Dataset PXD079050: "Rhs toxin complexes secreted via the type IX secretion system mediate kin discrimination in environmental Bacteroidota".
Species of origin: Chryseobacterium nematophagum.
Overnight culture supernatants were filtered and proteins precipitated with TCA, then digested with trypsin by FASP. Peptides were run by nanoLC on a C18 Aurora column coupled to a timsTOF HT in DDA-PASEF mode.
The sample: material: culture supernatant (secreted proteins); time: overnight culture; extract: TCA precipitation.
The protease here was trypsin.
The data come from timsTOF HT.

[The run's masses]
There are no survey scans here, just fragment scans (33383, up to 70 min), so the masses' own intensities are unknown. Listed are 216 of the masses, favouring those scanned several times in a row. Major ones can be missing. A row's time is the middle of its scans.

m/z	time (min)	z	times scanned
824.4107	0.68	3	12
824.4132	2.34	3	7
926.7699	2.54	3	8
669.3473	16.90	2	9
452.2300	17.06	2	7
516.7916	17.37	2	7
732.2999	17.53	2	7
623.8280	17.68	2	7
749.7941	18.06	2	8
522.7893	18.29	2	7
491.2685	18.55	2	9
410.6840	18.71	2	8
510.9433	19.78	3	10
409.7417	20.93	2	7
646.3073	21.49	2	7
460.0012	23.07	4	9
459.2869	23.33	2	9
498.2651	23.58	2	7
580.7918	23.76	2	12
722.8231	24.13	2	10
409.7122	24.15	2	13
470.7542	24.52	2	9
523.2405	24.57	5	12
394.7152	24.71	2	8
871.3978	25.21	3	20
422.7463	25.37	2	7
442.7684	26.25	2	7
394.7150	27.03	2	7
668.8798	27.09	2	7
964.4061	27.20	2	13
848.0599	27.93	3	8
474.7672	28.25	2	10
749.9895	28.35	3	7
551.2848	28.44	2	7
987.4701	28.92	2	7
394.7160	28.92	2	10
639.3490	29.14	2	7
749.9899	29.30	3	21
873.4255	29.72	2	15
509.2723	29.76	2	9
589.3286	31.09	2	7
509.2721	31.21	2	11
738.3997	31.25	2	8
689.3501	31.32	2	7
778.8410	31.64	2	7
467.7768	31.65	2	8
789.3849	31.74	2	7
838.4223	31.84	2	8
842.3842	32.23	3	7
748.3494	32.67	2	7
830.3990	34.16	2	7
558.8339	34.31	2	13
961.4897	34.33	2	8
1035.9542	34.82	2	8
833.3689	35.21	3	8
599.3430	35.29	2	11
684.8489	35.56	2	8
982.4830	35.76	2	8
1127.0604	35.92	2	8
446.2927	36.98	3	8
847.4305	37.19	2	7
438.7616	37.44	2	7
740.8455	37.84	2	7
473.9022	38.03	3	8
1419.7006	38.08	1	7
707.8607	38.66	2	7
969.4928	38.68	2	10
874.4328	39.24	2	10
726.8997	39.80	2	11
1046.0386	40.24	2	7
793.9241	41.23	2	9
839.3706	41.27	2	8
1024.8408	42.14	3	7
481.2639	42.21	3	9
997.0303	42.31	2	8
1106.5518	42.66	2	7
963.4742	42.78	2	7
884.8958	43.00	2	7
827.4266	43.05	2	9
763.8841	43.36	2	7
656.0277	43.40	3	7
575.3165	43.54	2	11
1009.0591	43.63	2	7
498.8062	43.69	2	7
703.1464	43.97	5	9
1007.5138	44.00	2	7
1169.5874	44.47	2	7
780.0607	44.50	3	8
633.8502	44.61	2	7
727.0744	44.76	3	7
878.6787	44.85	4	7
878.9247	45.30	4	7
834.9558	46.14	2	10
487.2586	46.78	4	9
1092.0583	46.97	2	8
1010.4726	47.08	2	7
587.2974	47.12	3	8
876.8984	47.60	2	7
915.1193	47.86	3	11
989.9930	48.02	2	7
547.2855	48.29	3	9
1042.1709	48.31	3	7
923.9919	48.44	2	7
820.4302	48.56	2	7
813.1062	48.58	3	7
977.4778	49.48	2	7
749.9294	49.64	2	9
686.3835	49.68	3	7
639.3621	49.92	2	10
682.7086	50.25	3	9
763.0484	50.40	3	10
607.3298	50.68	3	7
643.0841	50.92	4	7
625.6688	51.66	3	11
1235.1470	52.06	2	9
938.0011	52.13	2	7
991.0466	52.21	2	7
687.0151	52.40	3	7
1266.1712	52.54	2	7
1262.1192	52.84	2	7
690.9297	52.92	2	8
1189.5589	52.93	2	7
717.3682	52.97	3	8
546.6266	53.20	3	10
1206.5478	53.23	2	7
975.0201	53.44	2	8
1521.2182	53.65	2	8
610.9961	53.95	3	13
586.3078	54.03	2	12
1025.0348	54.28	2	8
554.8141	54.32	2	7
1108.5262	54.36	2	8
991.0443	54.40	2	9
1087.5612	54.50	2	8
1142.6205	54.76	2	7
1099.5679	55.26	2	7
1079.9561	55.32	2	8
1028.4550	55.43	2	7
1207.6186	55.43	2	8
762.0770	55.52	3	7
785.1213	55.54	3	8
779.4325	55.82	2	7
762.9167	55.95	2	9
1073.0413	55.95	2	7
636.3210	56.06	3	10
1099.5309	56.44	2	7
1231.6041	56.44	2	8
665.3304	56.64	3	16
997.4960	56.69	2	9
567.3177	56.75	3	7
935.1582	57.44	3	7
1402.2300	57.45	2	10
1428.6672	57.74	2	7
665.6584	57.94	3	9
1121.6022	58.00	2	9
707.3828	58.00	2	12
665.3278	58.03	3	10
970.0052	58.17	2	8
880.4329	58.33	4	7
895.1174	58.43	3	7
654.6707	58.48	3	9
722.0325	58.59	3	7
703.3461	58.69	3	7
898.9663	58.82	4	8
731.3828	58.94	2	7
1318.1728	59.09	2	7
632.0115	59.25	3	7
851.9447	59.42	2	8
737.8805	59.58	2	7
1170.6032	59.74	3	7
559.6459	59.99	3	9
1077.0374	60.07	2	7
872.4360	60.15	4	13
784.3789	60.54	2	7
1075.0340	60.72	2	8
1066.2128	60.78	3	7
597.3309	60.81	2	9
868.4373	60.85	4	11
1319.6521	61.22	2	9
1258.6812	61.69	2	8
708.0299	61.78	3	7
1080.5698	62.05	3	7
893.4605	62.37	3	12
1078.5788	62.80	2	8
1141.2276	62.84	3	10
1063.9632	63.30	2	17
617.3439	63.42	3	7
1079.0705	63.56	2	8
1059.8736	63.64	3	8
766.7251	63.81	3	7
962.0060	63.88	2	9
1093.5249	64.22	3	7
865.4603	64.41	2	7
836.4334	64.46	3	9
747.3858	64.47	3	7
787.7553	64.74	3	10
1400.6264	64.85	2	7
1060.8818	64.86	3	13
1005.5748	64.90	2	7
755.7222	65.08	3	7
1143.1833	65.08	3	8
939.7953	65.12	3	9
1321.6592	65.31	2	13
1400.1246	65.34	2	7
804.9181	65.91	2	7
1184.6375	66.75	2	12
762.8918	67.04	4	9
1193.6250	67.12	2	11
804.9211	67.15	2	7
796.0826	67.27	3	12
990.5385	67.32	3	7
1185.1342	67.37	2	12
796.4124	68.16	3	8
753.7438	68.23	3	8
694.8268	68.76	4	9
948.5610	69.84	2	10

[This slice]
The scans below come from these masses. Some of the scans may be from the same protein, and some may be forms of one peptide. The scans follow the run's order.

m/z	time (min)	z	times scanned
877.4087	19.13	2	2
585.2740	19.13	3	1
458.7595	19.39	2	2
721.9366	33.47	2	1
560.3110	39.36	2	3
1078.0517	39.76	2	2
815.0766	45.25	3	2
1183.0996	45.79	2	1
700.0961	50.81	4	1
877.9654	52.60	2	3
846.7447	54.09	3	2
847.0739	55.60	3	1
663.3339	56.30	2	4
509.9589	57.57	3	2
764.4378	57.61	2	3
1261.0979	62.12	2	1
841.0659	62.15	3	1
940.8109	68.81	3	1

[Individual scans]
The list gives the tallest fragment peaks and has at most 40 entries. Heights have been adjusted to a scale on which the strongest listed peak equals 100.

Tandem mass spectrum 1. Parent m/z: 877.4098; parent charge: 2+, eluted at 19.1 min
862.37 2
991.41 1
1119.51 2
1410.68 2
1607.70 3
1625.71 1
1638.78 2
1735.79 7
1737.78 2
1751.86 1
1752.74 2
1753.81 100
Explained peaks:
862.37: y7
991.41: y8
1119.51: y9
1410.68: y11
1607.70: b13
1638.78: y13
1753.81: parent
Peptide call: DLDKYKEGEYNDHK, probability 90%
From: Insulinase family protein (D1632_06190, A0A3M7L9I9)

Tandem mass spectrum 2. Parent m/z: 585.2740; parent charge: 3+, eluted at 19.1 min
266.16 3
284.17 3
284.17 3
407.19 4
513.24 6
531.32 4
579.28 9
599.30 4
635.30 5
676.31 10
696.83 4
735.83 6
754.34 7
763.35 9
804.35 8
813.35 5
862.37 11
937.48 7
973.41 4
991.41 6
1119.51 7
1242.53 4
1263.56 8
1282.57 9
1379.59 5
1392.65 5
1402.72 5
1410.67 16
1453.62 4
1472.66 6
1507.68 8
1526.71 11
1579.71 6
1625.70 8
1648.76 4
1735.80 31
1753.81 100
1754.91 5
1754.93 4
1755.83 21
Same neutral mass as scan 1, at another charge and at about the same time. Shared peaks include that scan's y7, y8, y9 and y11.
Explained peaks:
284.17: y2
407.19: int. DKY
513.24: y4
635.30: b5
676.31: y5
696.83: y11-H2O^2
735.83: b12^2
754.34: y12-H2O^2
763.35: y12^2
804.35: b13^2
862.37: y7
973.41: y8-H2O
991.41: y8
1119.51: y9
1282.57: y10
1392.65: y11-H2O
1410.67: y11
1453.62: b12-NH3
1507.68: y12-H2O
1753.81: parent
Peptide call: DLDKYKEGEYNDHK, probability 99%
From: Insulinase family protein (D1632_06190, A0A3M7L9I9)

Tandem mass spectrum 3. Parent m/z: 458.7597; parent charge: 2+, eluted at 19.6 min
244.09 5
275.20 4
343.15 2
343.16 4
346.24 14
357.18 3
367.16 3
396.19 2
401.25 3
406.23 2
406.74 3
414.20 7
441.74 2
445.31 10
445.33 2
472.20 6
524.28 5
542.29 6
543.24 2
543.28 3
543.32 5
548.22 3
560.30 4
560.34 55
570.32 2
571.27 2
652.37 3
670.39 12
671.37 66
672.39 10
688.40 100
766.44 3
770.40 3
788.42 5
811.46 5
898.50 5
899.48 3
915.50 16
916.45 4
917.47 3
Explained peaks:
244.09: int. QD
275.20: y2
346.24: y3
357.18: b3
401.25: y7^2
414.20: int. QDVA
445.31: y4
472.20: b4
543.28: a5
543.32: y5-NH3
560.34: y5
571.27: b5
670.39: y6-H2O
671.37: y6-NH3
688.40: y6
770.40: b7
Peptide call: DLQDVAKK, probability 99%
From: Insulinase family protein (D1632_06190, A0A3M7L9I9)

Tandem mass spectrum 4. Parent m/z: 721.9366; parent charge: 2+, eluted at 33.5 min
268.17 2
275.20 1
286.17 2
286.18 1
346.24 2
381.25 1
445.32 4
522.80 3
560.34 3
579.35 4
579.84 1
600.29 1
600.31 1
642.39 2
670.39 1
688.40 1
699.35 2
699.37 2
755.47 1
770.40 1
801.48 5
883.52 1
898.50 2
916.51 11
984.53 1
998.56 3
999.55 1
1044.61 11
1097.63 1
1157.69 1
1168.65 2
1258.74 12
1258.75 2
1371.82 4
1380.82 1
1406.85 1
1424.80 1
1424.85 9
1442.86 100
Compared with scan 3, this peptide measures about 526.35 Da heavier. The peaks in common include scan 3's y2, y3, y4, y5 and y6. Moved by the same mass: scan 3's b3 to 883.52 (b8 here), b4 to 998.56 (b9 here), b5 to 1097.63 (b10 here).
Explained peaks:
268.17: b3-H2O
275.20: y2
286.17: b3
346.24: y3
381.25: b4-H2O
445.32: y4
522.80: y9^2
560.34: y5
579.35: y10^2
642.39: b6
670.39: y6-H2O
688.40: y6
755.47: b7
801.48: y7
883.52: b8
898.50: y8-H2O
916.51: y8
998.56: b9
1044.61: y9
1097.63: b10
1157.69: y10
1168.65: b11
1258.74: y11
1371.82: y12
1442.86: parent
Peptide call: ALTIKDLQDVAKK, probability 99%
From: Insulinase family protein (D1632_06190, A0A3M7L9I9)

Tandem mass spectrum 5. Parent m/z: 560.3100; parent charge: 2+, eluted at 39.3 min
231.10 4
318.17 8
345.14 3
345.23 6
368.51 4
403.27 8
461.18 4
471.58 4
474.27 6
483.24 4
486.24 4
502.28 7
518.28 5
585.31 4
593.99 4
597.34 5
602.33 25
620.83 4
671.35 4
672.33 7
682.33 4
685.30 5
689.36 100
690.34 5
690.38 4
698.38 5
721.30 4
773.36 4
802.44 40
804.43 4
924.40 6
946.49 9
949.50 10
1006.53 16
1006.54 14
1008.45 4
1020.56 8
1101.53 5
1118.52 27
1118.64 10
Explained peaks:
345.14: int. SQE
345.23: y3
474.27: y4
602.33: y5
671.35: y6-H2O
672.33: y6-NH3
689.36: y6
802.44: y7
949.50: y8
1006.53: y9
Peptide call: LGFISQEIGR, probability 99%
From: YicC family protein (D1632_16430, A0A3M7L6S7)

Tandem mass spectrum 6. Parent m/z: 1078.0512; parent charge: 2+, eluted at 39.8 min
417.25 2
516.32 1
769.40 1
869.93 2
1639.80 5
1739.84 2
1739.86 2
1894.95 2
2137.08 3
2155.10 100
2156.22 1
Explained peaks:
417.25: b4
869.93: y14^2
1639.80: y13
1894.95: y16
2155.10: parent
Peptide call: FIGVVPMEKEWANTDYKK, probability 60%
From: Insulinase family protein (D1632_06190, A0A3M7L9I9), if the peptide is right

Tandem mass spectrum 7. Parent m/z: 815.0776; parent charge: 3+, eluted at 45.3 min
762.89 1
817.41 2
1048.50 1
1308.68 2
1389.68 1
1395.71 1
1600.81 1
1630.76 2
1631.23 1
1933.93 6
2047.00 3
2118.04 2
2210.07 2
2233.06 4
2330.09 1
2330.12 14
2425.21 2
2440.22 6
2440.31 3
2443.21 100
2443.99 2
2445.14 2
Explained peaks:
762.89: b14^2
1048.50: y9
1308.68: b12
1395.71: b13
1933.93: y17
2047.00: y18
2118.04: y19
2210.07: b20
2233.06: y20
2330.12: y21
2443.21: parent
Peptide call: LPDAITSRPDELSEGEWEALSK, probability 90%
From: YicC family protein (D1632_16430, A0A3M7L6S7)

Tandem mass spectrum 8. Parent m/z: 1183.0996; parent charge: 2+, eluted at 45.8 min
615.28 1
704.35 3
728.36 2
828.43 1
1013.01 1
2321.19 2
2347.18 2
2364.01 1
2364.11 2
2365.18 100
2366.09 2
Explained peaks:
615.28: b7
704.35: y6
728.36: b8
2365.18: parent
Peptide call: GGDISNAIVYVDKDLTPETTEK, probability 60%
From: Multifunctional fusion protein (fabZ, A0A3M7LD04), if the peptide is right

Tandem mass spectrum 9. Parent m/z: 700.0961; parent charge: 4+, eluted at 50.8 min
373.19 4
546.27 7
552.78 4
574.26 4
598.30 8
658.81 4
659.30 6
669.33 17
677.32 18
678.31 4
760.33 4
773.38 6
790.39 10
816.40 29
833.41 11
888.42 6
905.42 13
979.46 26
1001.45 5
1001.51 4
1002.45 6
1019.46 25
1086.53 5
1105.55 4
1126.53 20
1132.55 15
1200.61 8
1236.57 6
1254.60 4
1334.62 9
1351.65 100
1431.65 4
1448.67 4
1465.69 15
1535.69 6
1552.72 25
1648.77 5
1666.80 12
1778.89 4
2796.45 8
Explained peaks:
373.19: int. PQF
546.27: b5
598.30: y5
659.30: b6-H2O
669.33: y6
677.32: b6
773.38: b7-NH3
790.39: b7
816.40: y7
833.41: y14^2
905.42: b8
979.46: y8
1002.45: b9-NH3
1019.46: b9
1126.53: y9
1132.55: b10
1236.57: y10-H2O
1254.60: y10
1334.62: y11-NH3
1351.65: y11
1448.67: y12-NH3
1465.69: y12
1535.69: y13-NH3
1552.72: y13
1648.77: y14-NH3
1778.89: y15
Peptide call: MKQSAMLDNLLSNPQFYFANEHAK, probability 99%
From: Insulinase family protein (D1632_06190, A0A3M7L9I9)

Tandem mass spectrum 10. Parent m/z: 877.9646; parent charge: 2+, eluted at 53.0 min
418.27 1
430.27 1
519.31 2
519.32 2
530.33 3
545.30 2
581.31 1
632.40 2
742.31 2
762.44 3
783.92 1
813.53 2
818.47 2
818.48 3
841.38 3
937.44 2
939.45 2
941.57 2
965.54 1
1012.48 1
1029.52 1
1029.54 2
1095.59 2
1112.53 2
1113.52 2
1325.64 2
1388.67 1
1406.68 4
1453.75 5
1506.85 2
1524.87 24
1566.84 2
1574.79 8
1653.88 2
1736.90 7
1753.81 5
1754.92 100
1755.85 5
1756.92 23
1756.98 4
Explained peaks:
418.27: y4
430.27: b4
519.31: y5
545.30: b5
632.40: y6
783.92: y13^2
818.47: y7
937.44: b8
965.54: y8
1325.64: y11
1406.68: b12-H2O
1453.75: y12
1566.84: y13
1653.88: y14
1754.92: parent
Peptide call: TSLKDNMFWLTSIAK, probability 90%
From: Insulinase family protein (D1632_06190, A0A3M7L9I9)

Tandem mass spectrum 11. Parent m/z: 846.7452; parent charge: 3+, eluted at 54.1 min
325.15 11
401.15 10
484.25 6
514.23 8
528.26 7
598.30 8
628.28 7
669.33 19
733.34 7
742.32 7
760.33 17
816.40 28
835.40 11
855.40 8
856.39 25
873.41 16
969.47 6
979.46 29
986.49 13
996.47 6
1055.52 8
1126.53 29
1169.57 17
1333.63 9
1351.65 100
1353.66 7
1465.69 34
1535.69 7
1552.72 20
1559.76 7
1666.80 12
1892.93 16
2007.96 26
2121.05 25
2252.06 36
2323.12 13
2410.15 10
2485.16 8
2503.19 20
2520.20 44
Compared with scan 9, the neutral mass is about 259.14 Da lighter. Recurring here: that scan's y5, y6, y7, y8, y9, y11, y12 and y13. Shifted by that mass: scan 9's b9 to 760.33 (b7 here), b10 to 873.41 (b8 here).
Explained peaks:
401.15: b4-NH3
484.25: y4
514.23: b5-NH3
598.30: y5
628.28: b6-H2O
669.33: y6
733.34: y12^2
742.32: b7-H2O
760.33: b7
816.40: y7
855.40: b8-H2O
856.39: b8-NH3
873.41: b8
969.47: b9-NH3
979.46: y8
986.49: b9
1055.52: b10-H2O
1126.53: y9
1169.57: b11-H2O
1333.63: y11-H2O
1351.65: y11
1465.69: y12
1535.69: y13-NH3
1552.72: y13
1559.76: b14
1892.93: y16
2007.96: y17
2121.05: y18
2252.06: y19
2323.12: y20
2410.15: y21
Peptide call: QSAMLDNLLSNPQFYFANEHAK, probability 99%
From: Insulinase family protein (D1632_06190, A0A3M7L9I9)

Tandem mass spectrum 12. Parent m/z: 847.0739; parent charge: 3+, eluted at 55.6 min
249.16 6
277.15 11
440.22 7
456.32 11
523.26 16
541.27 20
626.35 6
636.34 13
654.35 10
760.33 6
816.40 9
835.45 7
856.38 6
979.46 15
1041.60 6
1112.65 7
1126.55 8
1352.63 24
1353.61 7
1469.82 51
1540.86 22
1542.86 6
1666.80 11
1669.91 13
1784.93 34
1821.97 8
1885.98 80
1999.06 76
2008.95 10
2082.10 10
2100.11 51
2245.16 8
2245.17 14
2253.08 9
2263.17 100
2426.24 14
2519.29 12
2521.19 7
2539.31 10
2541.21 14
Relative to scan 11, the neutral mass is about 0.99 Da heavier. Recurring here: scan 11's b7, y7, y8 and y9. Shifted by that mass: that scan's y11 to 1352.63, y17 to 2008.95, y19 to 2253.08.
Explained peaks:
760.33: b7
816.40: y7
856.38: b8-NH3
979.46: y8
1126.55: y9
1352.63: y11
1666.80: y14
2008.95: y17
2253.08: y19
Peptide call: QSAMLDNLLSNPQ[+0.9840]FYFANEHAK, probability 85%
From: Insulinase family protein (D1632_06190, A0A3M7L9I9)

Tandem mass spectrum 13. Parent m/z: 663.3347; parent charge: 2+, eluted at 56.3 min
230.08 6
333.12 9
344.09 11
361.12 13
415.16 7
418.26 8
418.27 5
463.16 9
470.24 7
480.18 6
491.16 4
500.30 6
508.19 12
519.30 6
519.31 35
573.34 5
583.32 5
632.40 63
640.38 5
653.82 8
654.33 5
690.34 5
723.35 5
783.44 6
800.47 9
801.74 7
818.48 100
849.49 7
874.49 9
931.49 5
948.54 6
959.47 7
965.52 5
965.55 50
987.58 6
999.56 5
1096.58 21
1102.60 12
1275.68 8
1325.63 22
Relative to scan 10, this peptide measures about 429.26 Da lighter. Shared peaks include scan 10's y4, y5, y6, y7 and y8. Shifted by that mass: scan 10's b8 to 508.19 (b4 here).
Explained peaks:
230.08: b2
333.12: a3
344.09: b3-NH3
361.12: b3
418.27: y4
491.16: b4-NH3
508.19: b4
519.31: y5
632.40: y6
654.33: parent-H2O^2
800.47: y7-H2O
818.48: y7
965.55: y8
1096.58: y9
Peptide call: DNMFWLTSIAK, probability 99%
From: Insulinase family protein (D1632_06190, A0A3M7L9I9)

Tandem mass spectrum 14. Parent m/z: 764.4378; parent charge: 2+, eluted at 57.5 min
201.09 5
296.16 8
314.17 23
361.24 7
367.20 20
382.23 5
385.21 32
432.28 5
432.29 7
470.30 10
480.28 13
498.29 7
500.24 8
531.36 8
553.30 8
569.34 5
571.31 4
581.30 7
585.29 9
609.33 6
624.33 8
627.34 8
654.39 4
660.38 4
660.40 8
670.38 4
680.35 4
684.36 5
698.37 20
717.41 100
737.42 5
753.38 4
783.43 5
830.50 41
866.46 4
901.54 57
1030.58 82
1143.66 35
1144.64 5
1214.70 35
Explained peaks:
201.09: b2
296.16: b3-H2O
314.17: b3
361.24: y3
367.20: b4-H2O
385.21: b4
432.29: y4
470.30: a5
480.28: b5-H2O
498.29: b5
531.36: y5
609.33: b6-H2O
627.34: b6
660.40: y6
670.38: a7
680.35: b7-H2O
698.37: b7
717.41: y7
830.50: y8
901.54: y9
1030.58: y10
1143.66: y11
1214.70: y12
Peptide call: EALALEALGEVATIK, probability 99%
From: Insulinase family protein (D1632_06190, A0A3M7L9I9)

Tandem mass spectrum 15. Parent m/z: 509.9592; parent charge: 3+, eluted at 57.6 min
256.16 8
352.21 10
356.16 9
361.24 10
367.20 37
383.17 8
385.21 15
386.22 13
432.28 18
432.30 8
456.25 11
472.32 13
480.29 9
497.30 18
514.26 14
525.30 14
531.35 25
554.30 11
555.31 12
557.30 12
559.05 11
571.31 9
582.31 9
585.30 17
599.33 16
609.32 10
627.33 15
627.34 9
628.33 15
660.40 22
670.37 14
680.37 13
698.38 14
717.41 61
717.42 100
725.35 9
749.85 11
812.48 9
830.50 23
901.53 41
The same neutral mass as scan 14, in a different charge state and at about the same time. Recurring here: that scan's b7, y3, y4, y5, y6, y7, y8 and y9.
Explained peaks:
361.24: y3
367.20: b4-H2O
385.21: b4
432.28: y4
480.29: b5-H2O
531.35: y5
599.33: y12-NH3^2
609.32: b6-H2O
627.34: b6
660.40: y6
680.37: b7-H2O
698.38: b7
717.42: y7
812.48: y8-H2O
830.50: y8
901.53: y9
Peptide call: EALALEALGEVATIK, probability 99%
From: Insulinase family protein (D1632_06190, A0A3M7L9I9)

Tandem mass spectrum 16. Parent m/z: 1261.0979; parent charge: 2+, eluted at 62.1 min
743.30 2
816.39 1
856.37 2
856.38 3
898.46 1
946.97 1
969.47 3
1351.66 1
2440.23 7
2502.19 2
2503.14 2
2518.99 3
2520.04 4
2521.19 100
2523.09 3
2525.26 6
Relative to scan 11, this peptide measures about 17.03 Da lighter. The peaks in common include scan 11's y7 and y11. Shifted by that mass: scan 11's b7 to 743.30, b8 to 856.38, b9 to 969.47.
Explained peaks:
743.30: b7
816.39: y7
856.38: b8
946.97: y16^2
969.47: b9
1351.66: y11
2521.19: parent
Peptide call: [-17.0265]-QSAMLDNLLSNPQFYFANEHAK, probability 90%
From: Insulinase family protein (D1632_06190, A0A3M7L9I9)

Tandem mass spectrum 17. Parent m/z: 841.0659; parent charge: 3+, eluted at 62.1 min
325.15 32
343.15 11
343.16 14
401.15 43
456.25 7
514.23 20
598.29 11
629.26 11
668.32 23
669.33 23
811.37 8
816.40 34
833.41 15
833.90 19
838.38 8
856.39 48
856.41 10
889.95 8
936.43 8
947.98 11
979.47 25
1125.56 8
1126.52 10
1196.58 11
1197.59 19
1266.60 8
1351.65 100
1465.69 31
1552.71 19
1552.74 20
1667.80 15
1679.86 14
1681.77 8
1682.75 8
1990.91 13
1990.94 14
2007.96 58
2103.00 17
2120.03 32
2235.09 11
The same neutral mass as scan 16, in a different charge state and at about the same time. Recurring here: scan 16's b8, y7 and y11.
Explained peaks:
343.16: int. LDN
401.15: b4
514.23: b5
598.29: y5
629.26: b6
669.33: y6
816.40: y7
833.41: y14^2
833.90: y14^2 M+1
838.38: b8-H2O
856.39: b8
889.95: y15^2
979.47: y8
1126.52: y9
1196.58: y21-H2O^2
1351.65: y11
1465.69: y12
1552.71: y13
1990.94: y17-NH3
2007.96: y17
2103.00: y18-H2O
2235.09: y19-NH3
Peptide call: [-17.0265]-QSAMLDNLLSNPQFYFANEHAK, probability 99%
From: Insulinase family protein (D1632_06190, A0A3M7L9I9)

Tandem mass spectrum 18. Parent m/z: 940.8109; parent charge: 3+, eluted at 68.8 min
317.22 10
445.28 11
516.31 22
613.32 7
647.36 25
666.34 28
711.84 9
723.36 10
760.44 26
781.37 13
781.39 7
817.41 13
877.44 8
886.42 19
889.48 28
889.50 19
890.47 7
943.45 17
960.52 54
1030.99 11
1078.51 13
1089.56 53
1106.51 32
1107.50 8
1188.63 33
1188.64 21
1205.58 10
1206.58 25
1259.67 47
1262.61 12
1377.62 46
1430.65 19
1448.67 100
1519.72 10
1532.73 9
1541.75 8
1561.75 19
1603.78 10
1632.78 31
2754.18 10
Explained peaks:
317.22: y3
445.28: y4
516.31: y5
647.36: y6
666.34: b6
723.36: b7
760.44: y7
781.37: b15^2
886.42: b8
889.48: y8
943.45: b9
960.52: y9
1030.99: b20^2
1078.51: a10
1089.56: y10
1106.51: b10
1188.63: y11
1205.58: b11
1259.67: y12
1262.61: b12
1377.62: b13
1430.65: b14-H2O
1448.67: b14
1561.75: b15
1632.78: b16
Peptide call: GIVHMQGYGYVGDAIAVEAELMAQVAK, probability 99%
From: Multifunctional fusion protein (fabZ, A0A3M7LD04)

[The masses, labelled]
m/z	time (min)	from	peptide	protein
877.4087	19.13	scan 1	DLDKYKEGEYNDHK	Insulinase family protein (A0A3M7L9I9)
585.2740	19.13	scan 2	DLDKYKEGEYNDHK	Insulinase family protein (A0A3M7L9I9)
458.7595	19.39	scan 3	DLQDVAKK	Insulinase family protein (A0A3M7L9I9)
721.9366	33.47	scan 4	ALTIKDLQDVAKK	Insulinase family protein (A0A3M7L9I9)
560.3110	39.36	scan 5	LGFISQEIGR	YicC family protein (A0A3M7L6S7)
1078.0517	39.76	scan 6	FIGVVPMEKEWANTDYKK (uncertain)	Insulinase family protein (A0A3M7L9I9), if the peptide is right
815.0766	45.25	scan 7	LPDAITSRPDELSEGEWEALSK	YicC family protein (A0A3M7L6S7)
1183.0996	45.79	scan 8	GGDISNAIVYVDKDLTPETTEK (uncertain)	fabZ, if the peptide is right
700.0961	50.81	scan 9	MKQSAMLDNLLSNPQFYFANEHAK	Insulinase family protein (A0A3M7L9I9)
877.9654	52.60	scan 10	TSLKDNMFWLTSIAK	Insulinase family protein (A0A3M7L9I9)
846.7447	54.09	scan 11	QSAMLDNLLSNPQFYFANEHAK	Insulinase family protein (A0A3M7L9I9)
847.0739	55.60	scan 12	QSAMLDNLLSNPQ[+0.9840]FYFANEHAK	Insulinase family protein (A0A3M7L9I9)
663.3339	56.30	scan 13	DNMFWLTSIAK	Insulinase family protein (A0A3M7L9I9)
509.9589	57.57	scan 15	EALALEALGEVATIK	Insulinase family protein (A0A3M7L9I9)
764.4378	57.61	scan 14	EALALEALGEVATIK	Insulinase family protein (A0A3M7L9I9)
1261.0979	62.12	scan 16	[-17.0265]-QSAMLDNLLSNPQFYFANEHAK	Insulinase family protein (A0A3M7L9I9)
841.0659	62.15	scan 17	[-17.0265]-QSAMLDNLLSNPQFYFANEHAK	Insulinase family protein (A0A3M7L9I9)
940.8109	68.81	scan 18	GIVHMQGYGYVGDAIAVEAELMAQVAK	fabZ

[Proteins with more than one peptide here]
- Scans 1, 2, 3, 4, 9, 10, 11, 12, 13, 14, 15, 16 and 17: 8 peptides of Insulinase family protein (D1632_06190, A0A3M7L9I9). These scans cover residues 639-662, 776-790, 855-883 and 903-915 of its 952 residues. Scan 6 may belong here too.
- Scans 5 and 7: 2 peptides of YicC family protein (D1632_16430, A0A3M7L6S7). These scans cover residues 110-131 and 240-249 of its 285 residues.